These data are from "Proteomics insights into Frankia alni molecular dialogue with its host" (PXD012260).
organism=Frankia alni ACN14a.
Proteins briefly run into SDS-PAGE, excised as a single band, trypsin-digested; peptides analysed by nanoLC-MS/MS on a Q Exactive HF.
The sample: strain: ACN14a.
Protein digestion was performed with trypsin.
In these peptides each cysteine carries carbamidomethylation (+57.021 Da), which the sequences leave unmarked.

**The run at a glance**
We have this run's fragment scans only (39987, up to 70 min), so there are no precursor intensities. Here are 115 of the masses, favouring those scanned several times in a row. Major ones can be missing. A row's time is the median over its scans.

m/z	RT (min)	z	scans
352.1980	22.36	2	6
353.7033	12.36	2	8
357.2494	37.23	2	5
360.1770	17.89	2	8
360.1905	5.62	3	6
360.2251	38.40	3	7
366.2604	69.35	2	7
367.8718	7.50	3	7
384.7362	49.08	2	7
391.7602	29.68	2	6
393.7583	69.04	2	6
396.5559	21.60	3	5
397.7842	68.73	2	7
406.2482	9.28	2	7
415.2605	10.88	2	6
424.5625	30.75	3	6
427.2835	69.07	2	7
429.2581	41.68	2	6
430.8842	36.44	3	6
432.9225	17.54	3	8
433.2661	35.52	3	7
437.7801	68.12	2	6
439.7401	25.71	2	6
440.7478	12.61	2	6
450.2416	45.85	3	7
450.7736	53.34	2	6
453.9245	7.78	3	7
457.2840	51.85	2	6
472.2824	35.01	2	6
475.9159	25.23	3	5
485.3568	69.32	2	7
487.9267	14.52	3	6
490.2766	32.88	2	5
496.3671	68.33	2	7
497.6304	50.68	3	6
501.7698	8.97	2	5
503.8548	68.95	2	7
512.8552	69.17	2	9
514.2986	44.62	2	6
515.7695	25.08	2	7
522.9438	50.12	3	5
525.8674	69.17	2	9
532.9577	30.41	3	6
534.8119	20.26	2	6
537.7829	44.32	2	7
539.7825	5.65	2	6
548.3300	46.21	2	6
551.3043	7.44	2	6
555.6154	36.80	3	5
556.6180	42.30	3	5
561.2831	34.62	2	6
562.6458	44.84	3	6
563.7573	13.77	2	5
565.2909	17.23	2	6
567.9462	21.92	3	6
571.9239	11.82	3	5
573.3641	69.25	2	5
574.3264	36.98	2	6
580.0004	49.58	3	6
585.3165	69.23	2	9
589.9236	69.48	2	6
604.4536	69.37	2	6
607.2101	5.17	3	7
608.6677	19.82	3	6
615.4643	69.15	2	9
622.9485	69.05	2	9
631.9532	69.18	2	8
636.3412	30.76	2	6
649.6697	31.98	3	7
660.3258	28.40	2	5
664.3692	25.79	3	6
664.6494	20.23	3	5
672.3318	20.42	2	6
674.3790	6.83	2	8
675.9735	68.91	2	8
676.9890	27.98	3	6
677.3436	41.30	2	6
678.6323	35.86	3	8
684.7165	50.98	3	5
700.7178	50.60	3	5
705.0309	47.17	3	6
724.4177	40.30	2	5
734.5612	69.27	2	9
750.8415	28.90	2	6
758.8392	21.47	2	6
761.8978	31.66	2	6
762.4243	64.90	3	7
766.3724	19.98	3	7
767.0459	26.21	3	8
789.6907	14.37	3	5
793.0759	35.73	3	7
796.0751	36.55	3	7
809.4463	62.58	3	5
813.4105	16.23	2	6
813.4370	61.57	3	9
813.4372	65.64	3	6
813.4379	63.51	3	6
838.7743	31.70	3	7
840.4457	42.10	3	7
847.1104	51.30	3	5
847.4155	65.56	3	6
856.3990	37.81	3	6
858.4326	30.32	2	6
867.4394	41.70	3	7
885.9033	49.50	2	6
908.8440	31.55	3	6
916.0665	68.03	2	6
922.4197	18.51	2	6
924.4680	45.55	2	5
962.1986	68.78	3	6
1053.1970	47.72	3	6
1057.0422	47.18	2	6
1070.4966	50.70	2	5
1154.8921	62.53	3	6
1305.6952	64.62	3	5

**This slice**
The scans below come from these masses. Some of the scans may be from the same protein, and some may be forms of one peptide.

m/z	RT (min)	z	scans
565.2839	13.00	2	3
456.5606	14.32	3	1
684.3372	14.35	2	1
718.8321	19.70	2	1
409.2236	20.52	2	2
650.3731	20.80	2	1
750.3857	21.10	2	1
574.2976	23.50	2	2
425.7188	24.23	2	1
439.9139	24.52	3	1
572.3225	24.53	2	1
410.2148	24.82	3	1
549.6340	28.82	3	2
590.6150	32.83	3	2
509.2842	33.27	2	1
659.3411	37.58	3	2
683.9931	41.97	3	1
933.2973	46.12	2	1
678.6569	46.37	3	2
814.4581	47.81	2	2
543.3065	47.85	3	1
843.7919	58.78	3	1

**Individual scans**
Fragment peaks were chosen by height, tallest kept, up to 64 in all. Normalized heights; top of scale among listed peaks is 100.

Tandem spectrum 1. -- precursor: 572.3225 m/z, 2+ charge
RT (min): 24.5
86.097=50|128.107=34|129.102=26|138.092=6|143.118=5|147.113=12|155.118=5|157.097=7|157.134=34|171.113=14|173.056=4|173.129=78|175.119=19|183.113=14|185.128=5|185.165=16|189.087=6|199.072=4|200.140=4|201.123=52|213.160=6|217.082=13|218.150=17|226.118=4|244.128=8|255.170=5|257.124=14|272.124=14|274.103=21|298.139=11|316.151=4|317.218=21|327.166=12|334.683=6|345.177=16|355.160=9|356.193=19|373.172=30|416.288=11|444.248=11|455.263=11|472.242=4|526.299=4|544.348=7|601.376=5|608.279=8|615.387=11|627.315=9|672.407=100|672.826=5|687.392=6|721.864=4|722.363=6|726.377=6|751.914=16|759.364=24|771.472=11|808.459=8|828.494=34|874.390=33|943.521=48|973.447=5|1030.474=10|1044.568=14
Leading candidate: VTDGVGAQVVAK
Estimated probability: 99%
Protein: Cysteine synthase (cysK, Q0RKG4)
Annotation:
86.097=50 = ?|128.107=34 = ?|129.102=26 = y(1)-H2O|138.092=6 = ?|143.118=5 = int(VA-CO)|147.113=12 = y(1)|155.118=5 = ?|157.097=7 = int(GV)|157.134=34 = ?|171.113=14 = int(VA)|173.056=4 = int(DG)|173.129=78 = a(2)|175.119=19 = ?|183.113=14 = b(2)-H2O|185.128=5 = ?|185.165=16 = ?|189.087=6 = int(TD-CO)|199.072=4 = int(TD-H2O)|200.140=4 = y(2)-H2O|201.123=52 = b(2)|213.160=6 = ?|217.082=13 = int(TD)|218.150=17 = y(2)|226.118=4 = ?|244.128=8 = ?|255.170=5 = ?|257.124=14 = int(GAQ)|272.124=14 = int(DGV)|274.103=21 = int(TDG)|298.139=11 = b(3)-H2O|316.151=4 = b(3)|317.218=21 = y(3)|327.166=12 = ?|334.683=6 = ?|345.177=16 = a(4)|355.160=9 = b(4)-H2O|356.193=19 = int(VGAQ)|373.172=30 = b(4)|416.288=11 = y(4)|444.248=11 = a(5)|455.263=11 = ?|472.242=4 = b(5)|526.299=4 = ?|544.348=7 = y(5)|601.376=5 = ?|608.279=8 = ?|615.387=11 = y(6)|627.315=9 = ?|672.407=100 = y(7)|672.826=5 = ?|687.392=6 = ?|721.864=4 = ?|722.363=6 = ?|726.377=6 = ?|751.914=16 = ?|759.364=24 = ?|771.472=11 = y(8)|808.459=8 = ?|828.494=34 = y(9)|874.390=33 = ?|943.521=48 = y(10)|973.447=5 = ?|1030.474=10 = ?|1044.568=14 = y(11)

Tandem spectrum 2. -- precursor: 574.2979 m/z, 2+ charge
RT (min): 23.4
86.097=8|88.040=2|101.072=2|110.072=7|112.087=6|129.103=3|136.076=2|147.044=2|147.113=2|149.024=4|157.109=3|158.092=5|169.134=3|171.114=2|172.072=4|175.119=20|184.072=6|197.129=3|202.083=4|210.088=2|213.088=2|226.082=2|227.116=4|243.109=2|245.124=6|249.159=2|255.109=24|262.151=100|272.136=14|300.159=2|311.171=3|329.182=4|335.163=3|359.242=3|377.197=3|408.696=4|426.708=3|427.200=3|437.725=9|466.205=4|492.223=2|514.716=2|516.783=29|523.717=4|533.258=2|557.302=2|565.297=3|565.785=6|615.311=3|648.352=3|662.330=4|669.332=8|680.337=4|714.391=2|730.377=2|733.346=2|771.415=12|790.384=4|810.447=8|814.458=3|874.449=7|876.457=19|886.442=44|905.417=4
Leading candidate: DRPVFVGDSR
Estimated probability: 99%
Protein: Peptide methionine sulfoxide reductase MsrA (msrA, Q0RCK0)
Annotation:
86.097=8 = ?|88.040=2 = a(1)|101.072=2 = ?|110.072=7 = ?|112.087=6 = imm R-NH3|129.103=3 = ?|136.076=2 = ?|147.044=2 = ?|147.113=2 = ?|149.024=4 = ?|157.109=3 = y(1)-H2O|158.092=5 = y(1)-NH3|169.134=3 = int(PV-CO)|171.114=2 = ?|172.072=4 = ?|175.119=20 = y(1)|184.072=6 = ?|197.129=3 = int(PV)|202.083=4 = ?|210.088=2 = ?|213.088=2 = ?|226.082=2 = ?|227.116=4 = ?|243.109=2 = ?|245.124=6 = y(2)-NH3|249.159=2 = ?|255.109=24 = b(2)-NH3|262.151=100 = y(2)|272.136=14 = b(2)|300.159=2 = ?|311.171=3 = ?|329.182=4 = ?|335.163=3 = ?|359.242=3 = ?|377.197=3 = ?|408.696=4 = ?|426.708=3 = ?|427.200=3 = ?|437.725=9 = ?|466.205=4 = ?|492.223=2 = ?|514.716=2 = ?|516.783=29 = y(9)²⁺|523.717=4 = ?|533.258=2 = ?|557.302=2 = ?|565.297=3 = prec-H2O²⁺|565.785=6 = prec-NH3²⁺|615.311=3 = int(PVFVGD)|648.352=3 = ?|662.330=4 = y(6)-H2O|669.332=8 = ?|680.337=4 = y(6)|714.391=2 = b(6)|730.377=2 = ?|733.346=2 = ?|771.415=12 = b(7)|790.384=4 = ?|810.447=8 = ?|814.458=3 = ?|874.449=7 = ?|876.457=19 = y(8)|886.442=44 = b(8)|905.417=4 = ?

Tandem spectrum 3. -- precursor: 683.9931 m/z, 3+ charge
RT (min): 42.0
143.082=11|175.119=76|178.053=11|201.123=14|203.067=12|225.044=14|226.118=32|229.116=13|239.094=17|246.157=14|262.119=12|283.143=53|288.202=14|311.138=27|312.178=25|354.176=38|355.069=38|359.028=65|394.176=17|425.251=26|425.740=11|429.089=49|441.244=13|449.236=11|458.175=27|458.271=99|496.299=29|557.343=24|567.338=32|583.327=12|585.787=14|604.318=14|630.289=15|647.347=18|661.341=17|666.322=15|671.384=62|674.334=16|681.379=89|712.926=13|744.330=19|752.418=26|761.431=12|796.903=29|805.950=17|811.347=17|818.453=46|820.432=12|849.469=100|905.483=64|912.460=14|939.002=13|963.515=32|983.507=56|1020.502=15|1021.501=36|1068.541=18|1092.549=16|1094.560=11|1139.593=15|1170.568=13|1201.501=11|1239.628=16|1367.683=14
Leading candidate: YFM(ox)PQQFENPANAAIHR
Estimated probability: 99%
Protein: Cysteine synthase (cysK, Q0RKG4)
Annotation:
143.082=11 = ?|175.119=76 = y(1)|178.053=11 = ?|201.123=14 = ?|203.067=12 = ?|225.044=14 = ?|226.118=32 = ?|229.116=13 = ?|239.094=17 = ?|246.157=14 = ?|262.119=12 = ?|283.143=53 = a(2)|288.202=14 = ?|311.138=27 = b(2)|312.178=25 = y(2)|354.176=38 = int(PQQ)|355.069=38 = ?|359.028=65 = ?|394.176=17 = b(3)-CH4SO|425.251=26 = ?|425.740=11 = ?|429.089=49 = ?|441.244=13 = ?|449.236=11 = ?|458.175=27 = b(3)|458.271=99 = ?|496.299=29 = y(4)|557.343=24 = ?|567.338=32 = y(5)|583.327=12 = ?|585.787=14 = ?|604.318=14 = ?|630.289=15 = int(PQQFE)|647.347=18 = ?|661.341=17 = ?|666.322=15 = ?|671.384=62 = ?|674.334=16 = ?|681.379=89 = y(6)|712.926=13 = ?|744.330=19 = int(PQQFEN)|752.418=26 = y(7)|761.431=12 = ?|796.903=29 = y(14)²⁺|805.950=17 = ?|811.347=17 = b(6)|818.453=46 = ?|820.432=12 = ?|849.469=100 = y(8)|905.483=64 = ?|912.460=14 = ?|939.002=13 = ?|963.515=32 = y(9)|983.507=56 = ?|1020.502=15 = ?|1021.501=36 = ?|1068.541=18 = ?|1092.549=16 = y(10)|1094.560=11 = ?|1139.593=15 = ?|1170.568=13 = ?|1201.501=11 = b(9)|1239.628=16 = y(11)|1367.683=14 = y(12)
Apparently also in the isolation window: LGQPHAGPPGAYSFNVPSVR/3 at m/z 684.35, with y(4) 458.271, y(5) 557.343, b(6) 604.318, b(7) 661.341, y(6) 671.384, y(7) 818.453, y(8) 905.483, b(11) 983.507, y(10) 1139.593

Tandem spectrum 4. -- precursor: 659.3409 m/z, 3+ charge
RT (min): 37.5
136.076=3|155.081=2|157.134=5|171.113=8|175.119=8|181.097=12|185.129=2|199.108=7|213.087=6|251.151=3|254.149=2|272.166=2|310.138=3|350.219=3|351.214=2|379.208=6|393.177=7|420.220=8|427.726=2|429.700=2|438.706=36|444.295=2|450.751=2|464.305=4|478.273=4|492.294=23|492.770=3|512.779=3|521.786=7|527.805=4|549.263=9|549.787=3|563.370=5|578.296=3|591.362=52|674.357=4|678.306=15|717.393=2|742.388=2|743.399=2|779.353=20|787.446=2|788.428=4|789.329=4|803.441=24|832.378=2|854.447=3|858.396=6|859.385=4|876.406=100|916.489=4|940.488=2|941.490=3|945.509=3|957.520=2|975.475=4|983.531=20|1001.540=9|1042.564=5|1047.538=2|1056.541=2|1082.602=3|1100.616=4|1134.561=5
Leading candidate: AAVHLVPDPTVPTEESGTR
Estimated probability: 99%
Protein: DNA integrity scanning protein DisA (disA, Q0RBN2)
Annotation:
136.076=3 = ?|155.081=2 = ?|157.134=5 = ?|171.113=8 = int(AV)|175.119=8 = y(1)|181.097=12 = int(PT-H2O)|185.129=2 = ?|199.108=7 = int(PT)|213.087=6 = int(PD)|251.151=3 = int(HL)|254.149=2 = ?|272.166=2 = ?|310.138=3 = int(PDP)|350.219=3 = int(VHL)|351.214=2 = a(4)|379.208=6 = b(4)|393.177=7 = ?|420.220=8 = y(4)|427.726=2 = ?|429.700=2 = y(8)-H2O²⁺|438.706=36 = y(8)²⁺|444.295=2 = ?|450.751=2 = b(9)²⁺|464.305=4 = ?|478.273=4 = ?|492.294=23 = b(5)|492.770=3 = ?|512.779=3 = ?|521.786=7 = ?|527.805=4 = ?|549.263=9 = y(5)|549.787=3 = ?|563.370=5 = a(6)|578.296=3 = ?|591.362=52 = b(6)|674.357=4 = ?|678.306=15 = y(6)|717.393=2 = ?|742.388=2 = ?|743.399=2 = ?|779.353=20 = y(7)|787.446=2 = ?|788.428=4 = ?|789.329=4 = ?|803.441=24 = b(8)|832.378=2 = ?|854.447=3 = ?|858.396=6 = y(8)-H2O|859.385=4 = y(8)-NH3|876.406=100 = y(8)|916.489=4 = ?|940.488=2 = ?|941.490=3 = ?|945.509=3 = ?|957.520=2 = ?|975.475=4 = y(9)|983.531=20 = b(10)-H2O|1001.540=9 = b(10)|1042.564=5 = ?|1047.538=2 = ?|1056.541=2 = ?|1082.602=3 = b(11)-H2O|1100.616=4 = b(11)|1134.561=5 = ?

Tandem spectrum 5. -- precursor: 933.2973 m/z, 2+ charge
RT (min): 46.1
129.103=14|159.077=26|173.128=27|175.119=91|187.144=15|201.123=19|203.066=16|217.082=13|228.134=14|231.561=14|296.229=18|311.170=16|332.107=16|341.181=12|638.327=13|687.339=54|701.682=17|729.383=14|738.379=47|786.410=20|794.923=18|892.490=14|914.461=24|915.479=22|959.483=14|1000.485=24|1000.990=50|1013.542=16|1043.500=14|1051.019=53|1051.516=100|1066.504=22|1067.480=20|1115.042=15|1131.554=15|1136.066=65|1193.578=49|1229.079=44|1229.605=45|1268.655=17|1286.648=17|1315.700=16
Leading candidate: not identified

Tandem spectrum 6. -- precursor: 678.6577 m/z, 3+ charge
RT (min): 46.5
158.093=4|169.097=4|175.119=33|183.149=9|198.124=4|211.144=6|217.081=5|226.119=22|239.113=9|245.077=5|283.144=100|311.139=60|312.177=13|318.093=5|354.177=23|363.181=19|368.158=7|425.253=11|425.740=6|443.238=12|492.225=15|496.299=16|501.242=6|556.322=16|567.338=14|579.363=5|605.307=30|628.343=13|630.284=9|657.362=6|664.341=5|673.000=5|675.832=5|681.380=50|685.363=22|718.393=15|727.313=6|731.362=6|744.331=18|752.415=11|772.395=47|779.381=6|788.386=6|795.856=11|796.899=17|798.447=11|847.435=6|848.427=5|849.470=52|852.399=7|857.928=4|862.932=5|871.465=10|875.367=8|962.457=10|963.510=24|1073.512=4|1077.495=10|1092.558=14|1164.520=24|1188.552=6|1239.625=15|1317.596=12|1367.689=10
Relative to scan 3, the neutral mass is about 16.01 Da lighter. Recurring here: scan 3's y(6), y(7), y(8), y(9), y(10), y(11), y(12) and y(14)²⁺.
Leading candidate: YFMPQQFENPANAAIHR
Estimated probability: 99%
Protein: Cysteine synthase (cysK, Q0RKG4)
Annotation:
158.093=4 = y(1)-NH3|169.097=4 = int(PA)|175.119=33 = y(1)|183.149=9 = ?|198.124=4 = int(PQ-CO)|211.144=6 = ?|217.081=5 = ?|226.119=22 = int(PQ)|239.113=9 = ?|245.077=5 = ?|283.144=100 = a(2)|311.139=60 = b(2)|312.177=13 = y(2)|318.093=5 = ?|354.177=23 = int(PQQ)|363.181=19 = ?|368.158=7 = ?|425.253=11 = ?|425.740=6 = ?|443.238=12 = ?|492.225=15 = ?|496.299=16 = y(4)|501.242=6 = int(PQQF)|556.322=16 = ?|567.338=14 = y(5)|579.363=5 = ?|605.307=30 = ?|628.343=13 = ?|630.284=9 = int(PQQFE)|657.362=6 = ?|664.341=5 = ?|673.000=5 = ?|675.832=5 = y(12)-NH3²⁺|681.380=50 = y(6)|685.363=22 = ?|718.393=15 = ?|727.313=6 = ?|731.362=6 = ?|744.331=18 = int(PQQFEN)|752.415=11 = y(7)|772.395=47 = ?|779.381=6 = ?|788.386=6 = y(14)-NH3²⁺|795.856=11 = ?|796.899=17 = y(14)²⁺|798.447=11 = ?|847.435=6 = ?|848.427=5 = ?|849.470=52 = y(8)|852.399=7 = ?|857.928=4 = ?|862.932=5 = ?|871.465=10 = ?|875.367=8 = ?|962.457=10 = ?|963.510=24 = y(9)|1073.512=4 = ?|1077.495=10 = ?|1092.558=14 = y(10)|1164.520=24 = ?|1188.552=6 = ?|1239.625=15 = y(11)|1317.596=12 = ?|1367.689=10 = y(12)

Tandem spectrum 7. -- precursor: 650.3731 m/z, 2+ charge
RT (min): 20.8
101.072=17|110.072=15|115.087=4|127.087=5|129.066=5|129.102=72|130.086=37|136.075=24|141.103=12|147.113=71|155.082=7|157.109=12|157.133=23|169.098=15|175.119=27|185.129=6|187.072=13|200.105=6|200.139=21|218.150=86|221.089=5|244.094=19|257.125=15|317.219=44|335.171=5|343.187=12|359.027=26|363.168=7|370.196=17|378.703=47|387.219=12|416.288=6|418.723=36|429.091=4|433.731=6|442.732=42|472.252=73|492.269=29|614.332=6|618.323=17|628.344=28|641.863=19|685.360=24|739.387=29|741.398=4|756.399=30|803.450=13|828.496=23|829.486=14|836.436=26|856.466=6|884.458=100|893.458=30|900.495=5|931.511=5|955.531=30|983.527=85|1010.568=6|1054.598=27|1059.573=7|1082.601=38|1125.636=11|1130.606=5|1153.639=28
Relative to scan 1, this peptide measures about 156.10 Da heavier. Recurring here: that scan's y(1), y(2), y(3), y(4) and y(9). Moved by the same mass: that scan's b(3) to 472.252 (b(4) here), b(5) to 628.344 (b(6) here).
Leading candidate: RVTDGVGAQVVAK
Estimated probability: 99%
Protein: Cysteine synthase (cysK, Q0RKG4)
Annotation:
101.072=17 = imm Q|110.072=15 = ?|115.087=4 = ?|127.087=5 = ?|129.066=5 = int(GA)|129.102=72 = y(1)-H2O|130.086=37 = y(1)-NH3|136.075=24 = ?|141.103=12 = ?|147.113=71 = y(1)|155.082=7 = ?|157.109=12 = ?|157.133=23 = ?|169.098=15 = ?|175.119=27 = ?|185.129=6 = ?|187.072=13 = ?|200.105=6 = int(AQ)|200.139=21 = y(2)-H2O|218.150=86 = y(2)|221.089=5 = ?|244.094=19 = ?|257.125=15 = int(GAQ)|317.219=44 = y(3)|335.171=5 = ?|343.187=12 = b(7)²⁺|359.027=26 = ?|363.168=7 = ?|370.196=17 = b(8)-NH3²⁺|378.703=47 = b(8)²⁺|387.219=12 = ?|416.288=6 = y(4)|418.723=36 = ?|429.091=4 = ?|433.731=6 = b(9)-H2O²⁺|442.732=42 = b(9)²⁺|472.252=73 = b(4)|492.269=29 = b(10)²⁺|614.332=6 = ?|618.323=17 = ?|628.344=28 = b(6)|641.863=19 = prec-NH3²⁺|685.360=24 = b(7)|739.387=29 = ?|741.398=4 = ?|756.399=30 = b(8)|803.450=13 = ?|828.496=23 = y(9)|829.486=14 = ?|836.436=26 = ?|856.466=6 = a(9)|884.458=100 = b(9)|893.458=30 = ?|900.495=5 = ?|931.511=5 = ?|955.531=30 = a(10)|983.527=85 = b(10)|1010.568=6 = ?|1054.598=27 = a(11)|1059.573=7 = ?|1082.601=38 = b(11)|1125.636=11 = y(12)-H2O|1130.606=5 = ?|1153.639=28 = b(12)
Apparently also in the isolation window: DAGYGPPGGQPQR/2 at m/z 650.31, with y(1) 175.119, b(2) 187.072, b(3) 244.094, y(7) 739.387, y(8) 836.436, y(9) 893.458

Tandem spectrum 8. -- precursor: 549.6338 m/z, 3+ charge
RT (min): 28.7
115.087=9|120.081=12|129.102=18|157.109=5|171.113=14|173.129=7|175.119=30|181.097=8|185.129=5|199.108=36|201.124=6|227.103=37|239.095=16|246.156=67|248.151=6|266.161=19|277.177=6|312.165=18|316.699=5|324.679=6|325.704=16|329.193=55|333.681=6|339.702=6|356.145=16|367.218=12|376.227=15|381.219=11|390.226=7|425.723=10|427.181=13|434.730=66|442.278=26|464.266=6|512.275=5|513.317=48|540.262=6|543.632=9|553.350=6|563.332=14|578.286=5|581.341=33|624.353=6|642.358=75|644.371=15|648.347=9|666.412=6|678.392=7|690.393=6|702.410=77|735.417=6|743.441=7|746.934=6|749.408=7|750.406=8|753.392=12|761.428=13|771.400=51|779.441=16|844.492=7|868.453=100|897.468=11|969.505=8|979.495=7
Leading candidate: HKTTLPTPEEALPGR
Estimated probability: 99%
Protein: Peptide methionine sulfoxide reductase MsrA (msrA, Q0RCK0)
Annotation:
115.087=9 = ?|120.081=12 = ?|129.102=18 = ?|157.109=5 = y(1)-H2O|171.113=14 = int(PT-CO)|173.129=7 = ?|175.119=30 = y(1)|181.097=8 = int(PT-H2O)|185.129=5 = int(AL)|199.108=36 = int(PT)|201.124=6 = ?|227.103=37 = int(PE)|239.095=16 = ?|246.156=67 = ?|248.151=6 = b(2)-H2O|266.161=19 = b(2)|277.177=6 = ?|312.165=18 = y(3)-NH3|316.699=5 = ?|324.679=6 = ?|325.704=16 = ?|329.193=55 = y(3)|333.681=6 = ?|339.702=6 = b(6)²⁺|356.145=16 = int(PEE)|367.218=12 = ?|376.227=15 = ?|381.219=11 = b(7)-H2O²⁺|390.226=7 = b(7)²⁺|425.723=10 = y(8)-H2O²⁺|427.181=13 = int(PEEA)|434.730=66 = y(8)²⁺|442.278=26 = y(4)|464.266=6 = ?|512.275=5 = ?|513.317=48 = y(5)|540.262=6 = ?|543.632=9 = prec-H2O³⁺|553.350=6 = a(5)|563.332=14 = b(5)-H2O|578.286=5 = ?|581.341=33 = b(5)|624.353=6 = y(6)-H2O|642.358=75 = y(6)|644.371=15 = ?|648.347=9 = ?|666.412=6 = ?|678.392=7 = b(6)|690.393=6 = ?|702.410=77 = ?|735.417=6 = ?|743.441=7 = ?|746.934=6 = ?|749.408=7 = ?|750.406=8 = ?|753.392=12 = y(7)-H2O|761.428=13 = b(7)-H2O|771.400=51 = y(7)|779.441=16 = b(7)|844.492=7 = ?|868.453=100 = y(8)|897.468=11 = ?|969.505=8 = y(9)|979.495=7 = ?

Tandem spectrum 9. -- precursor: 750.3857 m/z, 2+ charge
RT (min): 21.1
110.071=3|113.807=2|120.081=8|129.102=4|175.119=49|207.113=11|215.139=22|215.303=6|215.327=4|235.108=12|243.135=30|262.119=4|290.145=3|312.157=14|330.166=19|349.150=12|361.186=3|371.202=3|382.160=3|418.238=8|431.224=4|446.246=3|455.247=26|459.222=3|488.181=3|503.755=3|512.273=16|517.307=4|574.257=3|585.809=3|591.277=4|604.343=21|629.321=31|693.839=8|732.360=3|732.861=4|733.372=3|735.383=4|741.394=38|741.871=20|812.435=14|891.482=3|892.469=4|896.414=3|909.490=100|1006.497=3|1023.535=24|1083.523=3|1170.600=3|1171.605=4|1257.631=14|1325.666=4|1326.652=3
Leading candidate: LESFNPAHSVKDR
Estimated probability: 99%
Protein: Cysteine synthase (cysK, Q0RKG4)
Annotation:
110.071=3 = imm H|113.807=2 = ?|120.081=8 = imm F|129.102=4 = ?|175.119=49 = y(1)|207.113=11 = int(SF-CO)|215.139=22 = a(2)|215.303=6 = ?|215.327=4 = ?|235.108=12 = int(SF)|243.135=30 = b(2)|262.119=4 = int(FN)|290.145=3 = y(2)|312.157=14 = b(3)-H2O|330.166=19 = b(3)|349.150=12 = int(SFN)|361.186=3 = ?|371.202=3 = y(6)²⁺|382.160=3 = ?|418.238=8 = y(3)|431.224=4 = ?|446.246=3 = y(8)-H2O²⁺|455.247=26 = y(8)²⁺|459.222=3 = b(4)-H2O|488.181=3 = ?|503.755=3 = y(9)-NH3²⁺|512.273=16 = y(9)²⁺|517.307=4 = y(4)|574.257=3 = b(5)-NH3|585.809=3 = y(10)²⁺|591.277=4 = b(5)|604.343=21 = y(5)|629.321=31 = y(11)²⁺|693.839=8 = y(12)²⁺|732.360=3 = ?|732.861=4 = ?|733.372=3 = ?|735.383=4 = ?|741.394=38 = y(6)|741.871=20 = prec-NH3²⁺|812.435=14 = y(7)|891.482=3 = y(8)-H2O|892.469=4 = y(8)-NH3|896.414=3 = b(8)|909.490=100 = y(8)|1006.497=3 = y(9)-NH3|1023.535=24 = y(9)|1083.523=3 = ?|1170.600=3 = y(10)|1171.605=4 = y(10) isotope|1257.631=14 = y(11)|1325.666=4 = b(12)|1326.652=3 = ?

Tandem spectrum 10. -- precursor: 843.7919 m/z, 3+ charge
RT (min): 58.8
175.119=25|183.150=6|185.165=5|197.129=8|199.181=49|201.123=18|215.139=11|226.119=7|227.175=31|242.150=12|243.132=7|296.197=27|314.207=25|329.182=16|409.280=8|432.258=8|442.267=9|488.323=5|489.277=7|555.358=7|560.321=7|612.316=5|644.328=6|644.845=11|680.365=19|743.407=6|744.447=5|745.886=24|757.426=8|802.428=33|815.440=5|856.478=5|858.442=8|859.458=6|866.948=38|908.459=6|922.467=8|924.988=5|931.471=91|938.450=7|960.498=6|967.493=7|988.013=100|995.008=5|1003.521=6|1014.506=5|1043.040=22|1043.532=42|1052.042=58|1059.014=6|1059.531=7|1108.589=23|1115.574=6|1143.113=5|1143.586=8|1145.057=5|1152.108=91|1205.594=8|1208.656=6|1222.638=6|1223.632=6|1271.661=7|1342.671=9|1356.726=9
Leading candidate: LLSLQLEELMAGVETERELTVR
Estimated probability: 99%
Protein: DNA integrity scanning protein DisA (disA, Q0RBN2)
Annotation:
175.119=25 = y(1)|183.150=6 = ?|185.165=5 = ?|197.129=8 = int(LT-H2O)|199.181=49 = a(2)|201.123=18 = int(LS)|215.139=11 = int(LT)|226.119=7 = ?|227.175=31 = b(2)|242.150=12 = int(LQ)|243.132=7 = int(LE)|296.197=27 = b(3)-H2O|314.207=25 = b(3)|329.182=16 = int(SLQ)|409.280=8 = b(4)-H2O|432.258=8 = ?|442.267=9 = int(LSLQ)|488.323=5 = y(4)|489.277=7 = ?|555.358=7 = ?|560.321=7 = ?|612.316=5 = ?|644.328=6 = ?|644.845=11 = y(11)²⁺|680.365=19 = y(12)²⁺|743.407=6 = ?|744.447=5 = ?|745.886=24 = y(13)²⁺|757.426=8 = ?|802.428=33 = y(14)²⁺|815.440=5 = ?|856.478=5 = ?|858.442=8 = y(15)-NH3²⁺|859.458=6 = ?|866.948=38 = y(15)²⁺|908.459=6 = ?|922.467=8 = y(16)-H2O²⁺|924.988=5 = ?|931.471=91 = y(16)²⁺|938.450=7 = ?|960.498=6 = ?|967.493=7 = ?|988.013=100 = y(17)²⁺|995.008=5 = ?|1003.521=6 = ?|1014.506=5 = ?|1043.040=22 = y(18)-H2O²⁺|1043.532=42 = y(18)-NH3²⁺|1052.042=58 = y(18)²⁺|1059.014=6 = ?|1059.531=7 = ?|1108.589=23 = y(19)²⁺|1115.574=6 = y(9)-NH3|1143.113=5 = ?|1143.586=8 = y(20)-NH3²⁺|1145.057=5 = ?|1152.108=91 = y(20)²⁺|1205.594=8 = ?|1208.656=6 = ?|1222.638=6 = ?|1223.632=6 = ?|1271.661=7 = y(11)-NH3|1342.671=9 = ?|1356.726=9 = ?

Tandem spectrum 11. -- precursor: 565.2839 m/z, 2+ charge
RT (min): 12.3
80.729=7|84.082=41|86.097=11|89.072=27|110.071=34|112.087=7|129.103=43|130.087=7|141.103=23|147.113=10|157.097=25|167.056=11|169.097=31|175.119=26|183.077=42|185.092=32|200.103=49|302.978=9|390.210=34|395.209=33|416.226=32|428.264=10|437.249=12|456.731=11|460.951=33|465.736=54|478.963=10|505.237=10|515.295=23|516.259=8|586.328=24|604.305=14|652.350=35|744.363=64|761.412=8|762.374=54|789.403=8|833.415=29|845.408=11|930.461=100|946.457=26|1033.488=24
Leading candidate: AQPAGTVDAGSR
Estimated probability: 99%
Protein: Uncharacterized protein (FRAAL1141, Q0RRL3)
Annotation:
80.729=7 = ?|84.082=41 = ?|86.097=11 = ?|89.072=27 = ?|110.071=34 = ?|112.087=7 = imm R-NH3|129.103=43 = ?|130.087=7 = ?|141.103=23 = int(PA-CO)|147.113=10 = ?|157.097=25 = ?|167.056=11 = ?|169.097=31 = int(PA)|175.119=26 = y(1)|183.077=42 = b(2)-NH3|185.092=32 = ?|200.103=49 = b(2)|302.978=9 = ?|390.210=34 = y(4)|395.209=33 = ?|416.226=32 = ?|428.264=10 = ?|437.249=12 = ?|456.731=11 = y(10)-H2O²⁺|460.951=33 = ?|465.736=54 = y(10)²⁺|478.963=10 = ?|505.237=10 = y(5)|515.295=23 = ?|516.259=8 = ?|586.328=24 = ?|604.305=14 = y(6)|652.350=35 = ?|744.363=64 = y(8)-H2O|761.412=8 = ?|762.374=54 = y(8)|789.403=8 = ?|833.415=29 = y(9)|845.408=11 = ?|930.461=100 = y(10)|946.457=26 = ?|1033.488=24 = ?

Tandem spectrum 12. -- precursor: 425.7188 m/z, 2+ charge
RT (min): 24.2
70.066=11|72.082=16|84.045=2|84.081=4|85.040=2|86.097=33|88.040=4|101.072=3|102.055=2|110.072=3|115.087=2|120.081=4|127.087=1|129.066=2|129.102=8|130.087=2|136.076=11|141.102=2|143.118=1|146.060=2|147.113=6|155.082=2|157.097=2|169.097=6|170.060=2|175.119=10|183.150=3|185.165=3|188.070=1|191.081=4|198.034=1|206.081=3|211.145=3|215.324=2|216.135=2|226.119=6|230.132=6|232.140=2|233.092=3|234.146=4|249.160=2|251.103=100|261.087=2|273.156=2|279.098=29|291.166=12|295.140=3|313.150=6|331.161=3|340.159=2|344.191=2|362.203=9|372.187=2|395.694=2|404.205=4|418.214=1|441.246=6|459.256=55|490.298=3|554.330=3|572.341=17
Leading candidate: DYLPAGSK
Estimated probability: 99%
Protein: DNA integrity scanning protein DisA (disA, Q0RBN2)
Annotation:
70.066=11 = imm P|72.082=16 = ?|84.045=2 = ?|84.081=4 = imm K-NH3|85.040=2 = ?|86.097=33 = imm L/I|88.040=4 = a(1)|101.072=3 = int(AG-CO)|102.055=2 = ?|110.072=3 = ?|115.087=2 = ?|120.081=4 = ?|127.087=1 = ?|129.066=2 = int(AG)|129.102=8 = y(1)-H2O|130.087=2 = y(1)-NH3|136.076=11 = imm Y|141.102=2 = int(PA-CO)|143.118=1 = ?|146.060=2 = ?|147.113=6 = y(1)|155.082=2 = ?|157.097=2 = ?|169.097=6 = int(PA)|170.060=2 = ?|175.119=10 = ?|183.150=3 = int(LP-CO)|185.165=3 = ?|188.070=1 = ?|191.081=4 = ?|198.034=1 = ?|206.081=3 = ?|211.145=3 = int(LP)|215.324=2 = ?|216.135=2 = y(2)-H2O|226.119=6 = int(PAG)|230.132=6 = y(5)²⁺|232.140=2 = ?|233.092=3 = ?|234.146=4 = y(2)|249.160=2 = ?|251.103=100 = a(2)|261.087=2 = b(2)-H2O|273.156=2 = y(3)-H2O|279.098=29 = b(2)|291.166=12 = y(3)|295.140=3 = ?|313.150=6 = int(PAGS)|331.161=3 = ?|340.159=2 = ?|344.191=2 = y(4)-H2O|362.203=9 = y(4)|372.187=2 = ?|395.694=2 = ?|404.205=4 = ?|418.214=1 = ?|441.246=6 = y(5)-H2O|459.256=55 = y(5)|490.298=3 = ?|554.330=3 = y(6)-H2O|572.341=17 = y(6)

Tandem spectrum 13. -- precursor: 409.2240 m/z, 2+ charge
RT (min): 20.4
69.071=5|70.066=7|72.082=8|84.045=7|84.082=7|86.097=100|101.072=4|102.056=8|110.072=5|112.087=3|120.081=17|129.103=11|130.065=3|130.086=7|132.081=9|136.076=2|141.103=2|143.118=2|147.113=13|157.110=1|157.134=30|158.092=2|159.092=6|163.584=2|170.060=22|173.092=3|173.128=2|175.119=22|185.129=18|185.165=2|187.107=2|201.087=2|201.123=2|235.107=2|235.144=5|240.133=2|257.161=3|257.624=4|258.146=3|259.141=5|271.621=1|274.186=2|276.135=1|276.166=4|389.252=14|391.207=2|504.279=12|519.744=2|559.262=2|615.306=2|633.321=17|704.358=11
Leading candidate: IAEDITR
Estimated probability: 99%
Protein: Cysteine synthase (cysK, Q0RKG4)
Annotation:
69.071=5 = ?|70.066=7 = ?|72.082=8 = ?|84.045=7 = imm E-H2O|84.082=7 = ?|86.097=100 = imm L/I|101.072=4 = ?|102.056=8 = imm E|110.072=5 = ?|112.087=3 = imm R-NH3|120.081=17 = ?|129.103=11 = ?|130.065=3 = ?|130.086=7 = ?|132.081=9 = ?|136.076=2 = ?|141.103=2 = ?|143.118=2 = ?|147.113=13 = ?|157.110=1 = y(1)-H2O|157.134=30 = a(2)|158.092=2 = y(1)-NH3|159.092=6 = ?|163.584=2 = ?|170.060=22 = ?|173.092=3 = int(AE-CO)|173.128=2 = ?|175.119=22 = y(1)|185.129=18 = b(2)|185.165=2 = ?|187.107=2 = ?|201.087=2 = int(AE)|201.123=2 = ?|235.107=2 = ?|235.144=5 = ?|240.133=2 = ?|257.161=3 = ?|257.624=4 = ?|258.146=3 = ?|259.141=5 = y(2)-NH3|271.621=1 = ?|274.186=2 = ?|276.135=1 = ?|276.166=4 = y(2)|389.252=14 = y(3)|391.207=2 = ?|504.279=12 = y(4)|519.744=2 = ?|559.262=2 = ?|615.306=2 = y(5)-H2O|633.321=17 = y(5)|704.358=11 = y(6)

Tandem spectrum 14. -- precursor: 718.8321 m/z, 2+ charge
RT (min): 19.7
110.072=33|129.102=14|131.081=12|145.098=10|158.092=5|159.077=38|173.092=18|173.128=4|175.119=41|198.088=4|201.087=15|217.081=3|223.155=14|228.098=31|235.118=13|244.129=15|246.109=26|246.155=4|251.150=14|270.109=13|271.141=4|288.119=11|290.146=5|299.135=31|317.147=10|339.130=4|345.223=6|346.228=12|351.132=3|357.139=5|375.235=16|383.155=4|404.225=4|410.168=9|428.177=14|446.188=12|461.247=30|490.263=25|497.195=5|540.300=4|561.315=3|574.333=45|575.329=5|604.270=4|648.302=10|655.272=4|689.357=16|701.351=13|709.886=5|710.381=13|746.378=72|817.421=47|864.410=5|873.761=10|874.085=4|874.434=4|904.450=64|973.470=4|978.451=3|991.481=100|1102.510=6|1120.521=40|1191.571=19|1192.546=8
Leading candidate: TGSAESSAGDIGSAAR
Estimated probability: 99%
Protein: Transport protein (ABC superfamily, ATP_bind) (FRAAL6509, Q0RBQ2)
Annotation:
110.072=33 = ?|129.102=14 = ?|131.081=12 = a(2)|145.098=10 = ?|158.092=5 = y(1)-NH3|159.077=38 = b(2)|173.092=18 = int(AE-CO)|173.128=4 = ?|175.119=41 = y(1)|198.088=4 = ?|201.087=15 = int(AE)|217.081=3 = int(ES)|223.155=14 = ?|228.098=31 = b(3)-H2O|235.118=13 = ?|244.129=15 = ?|246.109=26 = b(3)|246.155=4 = y(2)|251.150=14 = ?|270.109=13 = int(SAE-H2O)|271.141=4 = ?|288.119=11 = int(SAE)|290.146=5 = ?|299.135=31 = b(4)-H2O|317.147=10 = b(4)|339.130=4 = ?|345.223=6 = ?|346.228=12 = ?|351.132=3 = ?|357.139=5 = ?|375.235=16 = ?|383.155=4 = ?|404.225=4 = y(4)|410.168=9 = ?|428.177=14 = b(5)-H2O|446.188=12 = b(5)|461.247=30 = y(5)|490.263=25 = ?|497.195=5 = ?|540.300=4 = ?|561.315=3 = ?|574.333=45 = y(6)|575.329=5 = ?|604.270=4 = ?|648.302=10 = ?|655.272=4 = ?|689.357=16 = y(7)|701.351=13 = ?|709.886=5 = ?|710.381=13 = ?|746.378=72 = y(8)|817.421=47 = y(9)|864.410=5 = ?|873.761=10 = ?|874.085=4 = ?|874.434=4 = ?|904.450=64 = y(10)|973.470=4 = y(11)-H2O|978.451=3 = ?|991.481=100 = y(11)|1102.510=6 = y(12)-H2O|1120.521=40 = y(12)|1191.571=19 = y(13)|1192.546=8 = ?

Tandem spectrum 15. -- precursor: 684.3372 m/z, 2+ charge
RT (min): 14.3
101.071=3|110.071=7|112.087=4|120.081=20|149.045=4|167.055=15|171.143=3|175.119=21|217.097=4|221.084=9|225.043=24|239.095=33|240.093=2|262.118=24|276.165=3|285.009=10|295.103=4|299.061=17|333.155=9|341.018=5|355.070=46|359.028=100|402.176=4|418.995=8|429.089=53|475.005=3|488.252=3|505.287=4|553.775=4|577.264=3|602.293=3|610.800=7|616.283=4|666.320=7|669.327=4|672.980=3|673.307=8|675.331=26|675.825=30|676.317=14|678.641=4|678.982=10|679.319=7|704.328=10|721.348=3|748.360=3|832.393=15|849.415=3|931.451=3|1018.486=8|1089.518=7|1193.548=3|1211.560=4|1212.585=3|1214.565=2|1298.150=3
Leading candidate: FNASVQSESSRR
Estimated probability: 99%
Protein: Uncharacterized protein (FRAAL1141, Q0RRL3)
Annotation:
101.071=3 = imm Q|110.071=7 = ?|112.087=4 = imm R-NH3|120.081=20 = imm F|149.045=4 = ?|167.055=15 = ?|171.143=3 = ?|175.119=21 = y(1)|217.097=4 = ?|221.084=9 = ?|225.043=24 = ?|239.095=33 = ?|240.093=2 = ?|262.118=24 = b(2)|276.165=3 = ?|285.009=10 = ?|295.103=4 = ?|299.061=17 = ?|333.155=9 = b(3)|341.018=5 = ?|355.070=46 = ?|359.028=100 = ?|402.176=4 = b(4)-H2O|418.995=8 = ?|429.089=53 = ?|475.005=3 = ?|488.252=3 = y(4)-NH3|505.287=4 = y(4)|553.775=4 = y(10)²⁺|577.264=3 = ?|602.293=3 = y(11)-NH3²⁺|610.800=7 = y(11)²⁺|616.283=4 = ?|666.320=7 = ?|669.327=4 = ?|672.980=3 = ?|673.307=8 = ?|675.331=26 = prec-H2O²⁺|675.825=30 = prec-NH3²⁺|676.317=14 = ?|678.641=4 = ?|678.982=10 = ?|679.319=7 = ?|704.328=10 = y(6)-NH3|721.348=3 = y(6)|748.360=3 = ?|832.393=15 = y(7)-NH3|849.415=3 = y(7)|931.451=3 = y(8)-NH3|1018.486=8 = y(9)-NH3|1089.518=7 = y(10)-NH3|1193.548=3 = b(11)|1211.560=4 = ?|1212.585=3 = ?|1214.565=2 = ?|1298.150=3 = ?

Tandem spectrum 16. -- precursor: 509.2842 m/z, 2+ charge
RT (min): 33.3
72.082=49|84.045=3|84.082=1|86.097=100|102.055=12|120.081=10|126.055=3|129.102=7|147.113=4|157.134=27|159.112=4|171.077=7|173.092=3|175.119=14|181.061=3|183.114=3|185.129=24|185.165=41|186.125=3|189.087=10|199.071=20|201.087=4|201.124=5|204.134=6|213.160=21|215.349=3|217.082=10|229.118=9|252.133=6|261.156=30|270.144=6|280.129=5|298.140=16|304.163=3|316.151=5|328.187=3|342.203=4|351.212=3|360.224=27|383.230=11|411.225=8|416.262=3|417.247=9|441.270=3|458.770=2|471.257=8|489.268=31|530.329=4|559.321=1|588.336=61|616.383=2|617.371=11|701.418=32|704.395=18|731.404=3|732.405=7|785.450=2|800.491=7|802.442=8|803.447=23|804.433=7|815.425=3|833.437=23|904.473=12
Leading candidate: LAESSILER
Estimated probability: 99%
Protein: DNA integrity scanning protein DisA (disA, Q0RBN2)
Annotation:
72.082=49 = ?|84.045=3 = imm E-H2O|84.082=1 = ?|86.097=100 = imm L/I|102.055=12 = imm E|120.081=10 = ?|126.055=3 = ?|129.102=7 = ?|147.113=4 = ?|157.134=27 = a(2)|159.112=4 = ?|171.077=7 = ?|173.092=3 = ?|175.119=14 = y(1)|181.061=3 = ?|183.114=3 = ?|185.129=24 = b(2)|185.165=41 = ?|186.125=3 = ?|189.087=10 = ?|199.071=20 = ?|201.087=4 = ?|201.124=5 = ?|204.134=6 = ?|213.160=21 = ?|215.349=3 = ?|217.082=10 = ?|229.118=9 = ?|252.133=6 = ?|261.156=30 = ?|270.144=6 = ?|280.129=5 = ?|298.140=16 = ?|304.163=3 = y(2)|316.151=5 = ?|328.187=3 = ?|342.203=4 = ?|351.212=3 = ?|360.224=27 = ?|383.230=11 = ?|411.225=8 = ?|416.262=3 = ?|417.247=9 = y(3)|441.270=3 = ?|458.770=2 = ?|471.257=8 = ?|489.268=31 = ?|530.329=4 = y(4)|559.321=1 = ?|588.336=61 = ?|616.383=2 = ?|617.371=11 = ?|701.418=32 = ?|704.395=18 = y(6)|731.404=3 = ?|732.405=7 = ?|785.450=2 = ?|800.491=7 = ?|802.442=8 = ?|803.447=23 = ?|804.433=7 = ?|815.425=3 = y(7)-H2O|833.437=23 = y(7)|904.473=12 = y(8)
Apparently also in the isolation window: ESVIVEVGGK/2 at m/z 508.79, with y(1) 147.113, y(2) 204.134, b(2) 217.082, y(3) 261.156, b(3) 316.151, y(4) 360.224, y(5) 489.268, y(6) 588.336, y(7) 701.418, y(8) 800.491

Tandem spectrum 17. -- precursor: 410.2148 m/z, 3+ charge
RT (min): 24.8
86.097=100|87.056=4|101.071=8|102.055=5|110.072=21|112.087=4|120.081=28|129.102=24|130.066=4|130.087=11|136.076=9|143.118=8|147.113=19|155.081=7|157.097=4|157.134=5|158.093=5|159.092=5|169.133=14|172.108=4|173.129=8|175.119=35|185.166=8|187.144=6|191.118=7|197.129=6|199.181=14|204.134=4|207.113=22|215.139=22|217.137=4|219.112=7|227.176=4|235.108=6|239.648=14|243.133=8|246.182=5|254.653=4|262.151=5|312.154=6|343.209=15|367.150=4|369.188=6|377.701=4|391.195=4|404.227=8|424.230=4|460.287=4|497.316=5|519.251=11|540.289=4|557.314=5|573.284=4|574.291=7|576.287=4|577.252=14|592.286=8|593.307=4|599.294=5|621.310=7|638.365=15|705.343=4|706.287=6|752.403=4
Against scan 9, the neutral mass is about 271.13 Da lighter. Recurring here: scan 9's b(2). Shifted by that mass: scan 9's y(8) to 638.365 (y(6) here), y(9) to 752.403 (y(7) here).
Leading candidate: LESFNPAHSVK
Estimated probability: 99%
Protein: Cysteine synthase (cysK, Q0RKG4)
Annotation:
86.097=100 = imm L/I|87.056=4 = imm N|101.071=8 = ?|102.055=5 = imm E|110.072=21 = imm H|112.087=4 = ?|120.081=28 = imm F|129.102=24 = y(1)-H2O|130.066=4 = ?|130.087=11 = y(1)-NH3|136.076=9 = ?|143.118=8 = ?|147.113=19 = y(1)|155.081=7 = ?|157.097=4 = ?|157.134=5 = ?|158.093=5 = ?|159.092=5 = ?|169.133=14 = ?|172.108=4 = ?|173.129=8 = ?|175.119=35 = ?|185.166=8 = ?|187.144=6 = ?|191.118=7 = ?|197.129=6 = ?|199.181=14 = ?|204.134=4 = ?|207.113=22 = ?|215.139=22 = a(2)|217.137=4 = ?|219.112=7 = ?|227.176=4 = ?|235.108=6 = ?|239.648=14 = ?|243.133=8 = b(2)|246.182=5 = y(2)|254.653=4 = ?|262.151=5 = y(5)-H2O²⁺|312.154=6 = b(3)-H2O|343.209=15 = ?|367.150=4 = ?|369.188=6 = ?|377.701=4 = ?|391.195=4 = ?|404.227=8 = ?|424.230=4 = ?|460.287=4 = ?|497.316=5 = ?|519.251=11 = ?|540.289=4 = ?|557.314=5 = ?|573.284=4 = ?|574.291=7 = ?|576.287=4 = ?|577.252=14 = ?|592.286=8 = ?|593.307=4 = ?|599.294=5 = ?|621.310=7 = ?|638.365=15 = y(6)|705.343=4 = ?|706.287=6 = ?|752.403=4 = y(7)

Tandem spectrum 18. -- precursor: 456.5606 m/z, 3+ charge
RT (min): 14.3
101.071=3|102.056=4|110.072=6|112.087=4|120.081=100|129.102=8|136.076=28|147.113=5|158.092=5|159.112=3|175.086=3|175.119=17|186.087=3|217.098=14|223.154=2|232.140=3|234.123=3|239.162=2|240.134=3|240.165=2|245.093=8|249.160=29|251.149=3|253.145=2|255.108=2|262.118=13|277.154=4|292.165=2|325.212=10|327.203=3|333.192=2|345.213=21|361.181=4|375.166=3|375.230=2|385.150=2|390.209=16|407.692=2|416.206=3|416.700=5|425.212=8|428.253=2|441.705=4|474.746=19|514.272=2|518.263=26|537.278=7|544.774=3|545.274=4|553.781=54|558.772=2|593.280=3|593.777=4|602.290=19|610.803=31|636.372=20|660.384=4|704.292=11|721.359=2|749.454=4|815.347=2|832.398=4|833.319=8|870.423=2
Same neutral mass as scan 15, in a different charge state and at about the same time. The peaks in common include that scan's b(2), y(1), y(6), y(10)²⁺ and y(11)²⁺.
Leading candidate: FNASVQSESSRR
Estimated probability: 99%
Protein: Uncharacterized protein (FRAAL1141, Q0RRL3)
Annotation:
101.071=3 = imm Q|102.056=4 = imm E|110.072=6 = ?|112.087=4 = imm R-NH3|120.081=100 = imm F|129.102=8 = ?|136.076=28 = ?|147.113=5 = ?|158.092=5 = y(1)-NH3|159.112=3 = ?|175.086=3 = ?|175.119=17 = y(1)|186.087=3 = int(NA)|217.098=14 = ?|223.154=2 = ?|232.140=3 = ?|234.123=3 = a(2)|239.162=2 = ?|240.134=3 = ?|240.165=2 = ?|245.093=8 = b(2)-NH3|249.160=29 = ?|251.149=3 = ?|253.145=2 = y(4)²⁺|255.108=2 = ?|262.118=13 = b(2)|277.154=4 = ?|292.165=2 = ?|325.212=10 = ?|327.203=3 = ?|333.192=2 = ?|345.213=21 = ?|361.181=4 = y(6)²⁺|375.166=3 = ?|375.230=2 = ?|385.150=2 = ?|390.209=16 = ?|407.692=2 = ?|416.206=3 = y(7)-H2O²⁺|416.700=5 = y(7)-NH3²⁺|425.212=8 = y(7)²⁺|428.253=2 = ?|441.705=4 = ?|474.746=19 = y(8)²⁺|514.272=2 = ?|518.263=26 = y(9)²⁺|537.278=7 = ?|544.774=3 = y(10)-H2O²⁺|545.274=4 = y(10)-H2O²⁺ isotope|553.781=54 = y(10)²⁺|558.772=2 = ?|593.280=3 = ?|593.777=4 = ?|602.290=19 = y(11)-NH3²⁺|610.803=31 = y(11)²⁺|636.372=20 = ?|660.384=4 = ?|704.292=11 = ?|721.359=2 = y(6)|749.454=4 = ?|815.347=2 = ?|832.398=4 = y(7)-NH3|833.319=8 = ?|870.423=2 = ?

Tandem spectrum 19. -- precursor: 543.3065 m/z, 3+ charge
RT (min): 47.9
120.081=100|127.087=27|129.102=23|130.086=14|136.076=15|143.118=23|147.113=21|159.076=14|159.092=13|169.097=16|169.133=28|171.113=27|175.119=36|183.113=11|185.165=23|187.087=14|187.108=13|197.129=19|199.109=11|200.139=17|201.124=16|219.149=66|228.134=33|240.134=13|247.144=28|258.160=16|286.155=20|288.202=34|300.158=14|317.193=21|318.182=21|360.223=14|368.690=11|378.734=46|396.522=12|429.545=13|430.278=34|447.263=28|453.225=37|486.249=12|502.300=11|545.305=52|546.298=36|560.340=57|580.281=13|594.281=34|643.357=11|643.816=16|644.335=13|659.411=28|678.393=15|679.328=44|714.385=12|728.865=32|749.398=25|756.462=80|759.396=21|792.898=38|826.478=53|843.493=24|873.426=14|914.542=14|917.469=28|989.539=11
Leading candidate: FVAVEPAASPVLSGGVK
Estimated probability: 99%
Protein: Cysteine synthase (cysK, Q0RKG4)
Annotation:
120.081=100 = imm F|127.087=27 = ?|129.102=23 = y(1)-H2O|130.086=14 = y(1)-NH3|136.076=15 = ?|143.118=23 = ?|147.113=21 = y(1)|159.076=14 = ?|159.092=13 = ?|169.097=16 = ?|169.133=28 = ?|171.113=27 = ?|175.119=36 = ?|183.113=11 = ?|185.165=23 = ?|187.087=14 = ?|187.108=13 = ?|197.129=19 = ?|199.109=11 = ?|200.139=17 = ?|201.124=16 = ?|219.149=66 = a(2)|228.134=33 = ?|240.134=13 = int(PAA)|247.144=28 = b(2)|258.160=16 = ?|286.155=20 = ?|288.202=34 = ?|300.158=14 = int(AVE)|317.193=21 = ?|318.182=21 = b(3)|360.223=14 = y(4)|368.690=11 = ?|378.734=46 = y(8)²⁺|396.522=12 = ?|429.545=13 = ?|430.278=34 = ?|447.263=28 = y(5)|453.225=37 = ?|486.249=12 = ?|502.300=11 = ?|545.305=52 = ?|546.298=36 = b(5)|560.340=57 = y(6)|580.281=13 = ?|594.281=34 = ?|643.357=11 = b(6)|643.816=16 = ?|644.335=13 = ?|659.411=28 = y(7)|678.393=15 = ?|679.328=44 = ?|714.385=12 = b(7)|728.865=32 = ?|749.398=25 = ?|756.462=80 = y(8)|759.396=21 = ?|792.898=38 = ?|826.478=53 = y(9)-NH3|843.493=24 = y(9)|873.426=14 = ?|914.542=14 = y(10)|917.469=28 = ?|989.539=11 = ?

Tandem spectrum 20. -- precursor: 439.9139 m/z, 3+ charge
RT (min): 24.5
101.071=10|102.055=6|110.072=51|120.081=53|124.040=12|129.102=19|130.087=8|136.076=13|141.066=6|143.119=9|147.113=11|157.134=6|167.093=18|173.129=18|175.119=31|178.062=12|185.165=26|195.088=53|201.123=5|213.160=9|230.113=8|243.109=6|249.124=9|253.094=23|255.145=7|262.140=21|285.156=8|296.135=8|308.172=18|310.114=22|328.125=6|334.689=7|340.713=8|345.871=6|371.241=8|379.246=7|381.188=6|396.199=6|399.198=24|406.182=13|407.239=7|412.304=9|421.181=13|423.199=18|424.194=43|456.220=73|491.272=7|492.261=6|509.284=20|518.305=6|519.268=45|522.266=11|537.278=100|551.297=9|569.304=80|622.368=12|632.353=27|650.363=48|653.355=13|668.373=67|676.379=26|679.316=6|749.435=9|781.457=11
Leading candidate: GHTGALIVLGHDK
Estimated probability: 99%
Protein: DNA integrity scanning protein DisA (disA, Q0RBN2)
Annotation:
101.071=10 = ?|102.055=6 = ?|110.072=51 = imm H|120.081=53 = ?|124.040=12 = ?|129.102=19 = y(1)-H2O|130.087=8 = y(1)-NH3|136.076=13 = ?|141.066=6 = ?|143.119=9 = ?|147.113=11 = y(1)|157.134=6 = ?|167.093=18 = a(2)|173.129=18 = ?|175.119=31 = ?|178.062=12 = ?|185.165=26 = int(IV-CO)|195.088=53 = b(2)|201.123=5 = ?|213.160=9 = int(IV)|230.113=8 = int(TGA)|243.109=6 = ?|249.124=9 = ?|253.094=23 = int(HD)|255.145=7 = ?|262.140=21 = y(2)|285.156=8 = y(5)²⁺|296.135=8 = b(3)|308.172=18 = int(LGH)|310.114=22 = int(GHD)|328.125=6 = ?|334.689=7 = y(6)²⁺|340.713=8 = ?|345.871=6 = ?|371.241=8 = ?|379.246=7 = ?|381.188=6 = y(3)-H2O|396.199=6 = a(5)|399.198=24 = y(3)|406.182=13 = b(5)-H2O|407.239=7 = int(VLGH)|412.304=9 = ?|421.181=13 = ?|423.199=18 = int(LGHD)|424.194=43 = b(5)|456.220=73 = y(4)|491.272=7 = ?|492.261=6 = ?|509.284=20 = a(6)|518.305=6 = ?|519.268=45 = b(6)-H2O|522.266=11 = ?|537.278=100 = b(6)|551.297=9 = y(5)-H2O|569.304=80 = y(5)|622.368=12 = a(7)|632.353=27 = b(7)-H2O|650.363=48 = b(7)|653.355=13 = ?|668.373=67 = y(6)|676.379=26 = ?|679.316=6 = ?|749.435=9 = b(8)|781.457=11 = y(7)

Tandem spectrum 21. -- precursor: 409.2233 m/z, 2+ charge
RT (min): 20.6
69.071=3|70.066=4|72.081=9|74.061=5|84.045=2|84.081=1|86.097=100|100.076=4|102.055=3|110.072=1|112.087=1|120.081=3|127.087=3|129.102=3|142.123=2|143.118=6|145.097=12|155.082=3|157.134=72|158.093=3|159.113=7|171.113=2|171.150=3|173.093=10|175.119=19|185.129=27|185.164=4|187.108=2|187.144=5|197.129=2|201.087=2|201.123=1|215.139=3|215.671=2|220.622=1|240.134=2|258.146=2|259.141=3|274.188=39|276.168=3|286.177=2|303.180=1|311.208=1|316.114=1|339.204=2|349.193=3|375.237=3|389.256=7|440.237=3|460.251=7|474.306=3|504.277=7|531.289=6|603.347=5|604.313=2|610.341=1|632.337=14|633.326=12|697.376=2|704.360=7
Same precursor as scan 13 and at about the same time. Shared peaks include scan 13's b(2), y(1), y(2), y(3), y(4), y(5) and y(6).
Leading candidate: IAEDITR
Estimated probability: 99%
Protein: Cysteine synthase (cysK, Q0RKG4)
Annotation:
69.071=3 = ?|70.066=4 = ?|72.081=9 = ?|74.061=5 = imm T|84.045=2 = imm E-H2O|84.081=1 = ?|86.097=100 = imm L/I|100.076=4 = ?|102.055=3 = imm E|110.072=1 = ?|112.087=1 = imm R-NH3|120.081=3 = ?|127.087=3 = ?|129.102=3 = ?|142.123=2 = ?|143.118=6 = ?|145.097=12 = ?|155.082=3 = ?|157.134=72 = a(2)|158.093=3 = y(1)-NH3|159.113=7 = ?|171.113=2 = ?|171.150=3 = ?|173.093=10 = int(AE-CO)|175.119=19 = y(1)|185.129=27 = b(2)|185.164=4 = ?|187.108=2 = ?|187.144=5 = int(IT-CO)|197.129=2 = int(IT-H2O)|201.087=2 = int(AE)|201.123=1 = ?|215.139=3 = int(IT)|215.671=2 = ?|220.622=1 = ?|240.134=2 = ?|258.146=2 = ?|259.141=3 = y(2)-NH3|274.188=39 = ?|276.168=3 = y(2)|286.177=2 = a(3)|303.180=1 = ?|311.208=1 = ?|316.114=1 = int(AED)|339.204=2 = ?|349.193=3 = ?|375.237=3 = ?|389.256=7 = y(3)|440.237=3 = ?|460.251=7 = ?|474.306=3 = ?|504.277=7 = y(4)|531.289=6 = ?|603.347=5 = ?|604.313=2 = ?|610.341=1 = ?|632.337=14 = ?|633.326=12 = y(5)|697.376=2 = ?|704.360=7 = y(6)

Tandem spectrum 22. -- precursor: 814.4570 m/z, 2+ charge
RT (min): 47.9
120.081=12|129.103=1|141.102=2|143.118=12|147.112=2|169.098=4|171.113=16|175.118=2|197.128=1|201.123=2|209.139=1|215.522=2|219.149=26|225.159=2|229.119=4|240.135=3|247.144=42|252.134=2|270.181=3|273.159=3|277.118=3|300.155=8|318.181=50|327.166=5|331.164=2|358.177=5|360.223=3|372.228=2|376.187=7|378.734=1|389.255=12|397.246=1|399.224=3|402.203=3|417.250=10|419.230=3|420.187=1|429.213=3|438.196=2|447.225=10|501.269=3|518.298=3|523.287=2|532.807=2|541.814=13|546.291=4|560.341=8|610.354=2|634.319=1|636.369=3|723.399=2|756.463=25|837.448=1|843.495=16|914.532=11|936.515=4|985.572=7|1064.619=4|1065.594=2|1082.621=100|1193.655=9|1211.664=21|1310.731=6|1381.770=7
The same neutral mass as scan 19, at another charge and at about the same time. Shared peaks include that scan's b(5), y(1), y(4), y(6), y(8), y(8)²⁺, y(9) and y(10).
Leading candidate: FVAVEPAASPVLSGGVK
Estimated probability: 99%
Protein: Cysteine synthase (cysK, Q0RKG4)
Annotation:
120.081=12 = imm F|129.103=1 = y(1)-H2O|141.102=2 = int(PA-CO)|143.118=12 = int(VA-CO)|147.112=2 = y(1)|169.098=4 = int(PA)|171.113=16 = int(VA)|175.118=2 = ?|197.128=1 = int(PV)|201.123=2 = int(LS)|209.139=1 = ?|215.522=2 = ?|219.149=26 = a(2)|225.159=2 = ?|229.119=4 = int(VE)|240.135=3 = int(PAA)|247.144=42 = b(2)|252.134=2 = ?|270.181=3 = int(VAV)|273.159=3 = ?|277.118=3 = ?|300.155=8 = int(AVE)|318.181=50 = b(3)|327.166=5 = int(PAAS)|331.164=2 = ?|358.177=5 = ?|360.223=3 = y(4)|372.228=2 = ?|376.187=7 = ?|378.734=1 = y(8)²⁺|389.255=12 = a(4)|397.246=1 = int(SPVL)|399.224=3 = int(VAVE)|402.203=3 = ?|417.250=10 = b(4)|419.230=3 = ?|420.187=1 = ?|429.213=3 = ?|438.196=2 = ?|447.225=10 = ?|501.269=3 = ?|518.298=3 = a(5)|523.287=2 = int(PAASPV)|532.807=2 = y(12)-H2O²⁺|541.814=13 = y(12)²⁺|546.291=4 = b(5)|560.341=8 = y(6)|610.354=2 = ?|634.319=1 = ?|636.369=3 = ?|723.399=2 = ?|756.463=25 = y(8)|837.448=1 = ?|843.495=16 = y(9)|914.532=11 = y(10)|936.515=4 = ?|985.572=7 = y(11)|1064.619=4 = y(12)-H2O|1065.594=2 = y(12)-NH3|1082.621=100 = y(12)|1193.655=9 = y(13)-H2O|1211.664=21 = y(13)|1310.731=6 = y(14)|1381.770=7 = y(15)

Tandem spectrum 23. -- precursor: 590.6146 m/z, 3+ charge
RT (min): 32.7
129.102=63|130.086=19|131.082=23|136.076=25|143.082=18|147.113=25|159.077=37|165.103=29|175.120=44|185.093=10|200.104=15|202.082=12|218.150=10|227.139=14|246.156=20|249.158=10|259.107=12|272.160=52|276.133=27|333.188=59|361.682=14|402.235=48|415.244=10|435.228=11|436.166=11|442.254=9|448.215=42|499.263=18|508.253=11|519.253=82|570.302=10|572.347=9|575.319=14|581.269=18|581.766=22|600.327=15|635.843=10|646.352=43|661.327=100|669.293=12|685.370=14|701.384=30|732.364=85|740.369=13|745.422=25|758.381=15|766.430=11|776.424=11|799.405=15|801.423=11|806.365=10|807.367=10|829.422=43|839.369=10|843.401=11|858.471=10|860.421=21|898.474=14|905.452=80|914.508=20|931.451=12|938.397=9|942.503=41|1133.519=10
Leading candidate: SAIYTTSDAQAAAADASR
Estimated probability: 99%
Protein: Peptide methionine sulfoxide reductase MsrA (msrA, Q0RCK0)
Annotation:
129.102=63 = ?|130.086=19 = ?|131.082=23 = a(2)|136.076=25 = imm Y|143.082=18 = ?|147.113=25 = ?|159.077=37 = b(2)|165.103=29 = ?|175.120=44 = y(1)|185.093=10 = ?|200.104=15 = ?|202.082=12 = ?|218.150=10 = ?|227.139=14 = ?|246.156=20 = ?|249.158=10 = ?|259.107=12 = ?|272.160=52 = b(3)|276.133=27 = ?|333.188=59 = y(3)|361.682=14 = ?|402.235=48 = ?|415.244=10 = ?|435.228=11 = b(4)|436.166=11 = ?|442.254=9 = ?|448.215=42 = y(4)|499.263=18 = ?|508.253=11 = ?|519.253=82 = y(5)|570.302=10 = ?|572.347=9 = ?|575.319=14 = ?|581.269=18 = ?|581.766=22 = ?|600.327=15 = ?|635.843=10 = ?|646.352=43 = ?|661.327=100 = y(7)|669.293=12 = ?|685.370=14 = ?|701.384=30 = ?|732.364=85 = y(8)|740.369=13 = ?|745.422=25 = ?|758.381=15 = ?|766.430=11 = ?|776.424=11 = ?|799.405=15 = ?|801.423=11 = ?|806.365=10 = ?|807.367=10 = ?|829.422=43 = ?|839.369=10 = b(8)|843.401=11 = y(9)-NH3|858.471=10 = ?|860.421=21 = y(9)|898.474=14 = ?|905.452=80 = ?|914.508=20 = ?|931.451=12 = y(10)|938.397=9 = ?|942.503=41 = ?|1133.519=10 = y(12)
Apparently also in the isolation window: RGGIDATSAIKEAVPSAK/3 at m/z 591.00, with y(1) 147.113, y(2) 218.150, y(4) 402.235, b(5) 499.263, b(6) 570.302, y(7) 701.384, b(8) 758.381, b(9) 829.422, b(10) 942.503

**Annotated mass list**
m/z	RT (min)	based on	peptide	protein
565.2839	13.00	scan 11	AQPAGTVDAGSR	Uncharacterized protein (Q0RRL3)
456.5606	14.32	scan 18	FNASVQSESSRR	Uncharacterized protein (Q0RRL3)
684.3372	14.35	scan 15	FNASVQSESSRR	Uncharacterized protein (Q0RRL3)
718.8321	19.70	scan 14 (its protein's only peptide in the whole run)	TGSAESSAGDIGSAAR	Transport protein (ABC superfamily, ATP_bind) (Q0RBQ2) (rests on one peptide)
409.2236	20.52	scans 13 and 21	IAEDITR	cysK
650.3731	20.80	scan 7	RVTDGVGAQVVAK	cysK
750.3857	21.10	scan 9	LESFNPAHSVKDR	cysK
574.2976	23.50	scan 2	DRPVFVGDSR	msrA
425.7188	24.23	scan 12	DYLPAGSK	disA
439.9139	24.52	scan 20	GHTGALIVLGHDK	disA
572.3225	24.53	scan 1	VTDGVGAQVVAK	cysK
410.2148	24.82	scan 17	LESFNPAHSVK	cysK
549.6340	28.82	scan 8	HKTTLPTPEEALPGR	msrA
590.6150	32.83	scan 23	SAIYTTSDAQAAAADASR	msrA
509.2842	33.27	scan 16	LAESSILER	disA
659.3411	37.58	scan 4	AAVHLVPDPTVPTEESGTR	disA
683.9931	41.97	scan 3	YFM(ox)PQQFENPANAAIHR	cysK
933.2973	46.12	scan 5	unassigned	-
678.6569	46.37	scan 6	YFMPQQFENPANAAIHR	cysK
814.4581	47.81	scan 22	FVAVEPAASPVLSGGVK	cysK
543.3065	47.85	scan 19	FVAVEPAASPVLSGGVK	cysK
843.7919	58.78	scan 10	LLSLQLEELMAGVETERELTVR	disA

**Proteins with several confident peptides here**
- Scans 1, 3, 6, 7, 9, 13, 17, 19, 21 and 22: 7 peptides of Cysteine synthase (cysK, Q0RKG4). These scans cover residues 3-9, 21-46, 139-155 and 199-215 of its 310 residues.
- Scans 2, 8 and 23: 3 peptides of Peptide methionine sulfoxide reductase MsrA (msrA, Q0RCK0). These scans cover residues 9-33 and 143-160 of its 233 residues.
- Scans 4, 10, 12, 16 and 20: 5 peptides of DNA integrity scanning protein DisA (disA, Q0RBN2). These scans cover residues 33-45, 88-106, 217-246 and 349-357 of its 359 residues.
- Scans 11, 15 and 18: 2 peptides of Uncharacterized protein (FRAAL1141, Q0RRL3). These scans cover residues 43-54 and 445-456 of its 469 residues.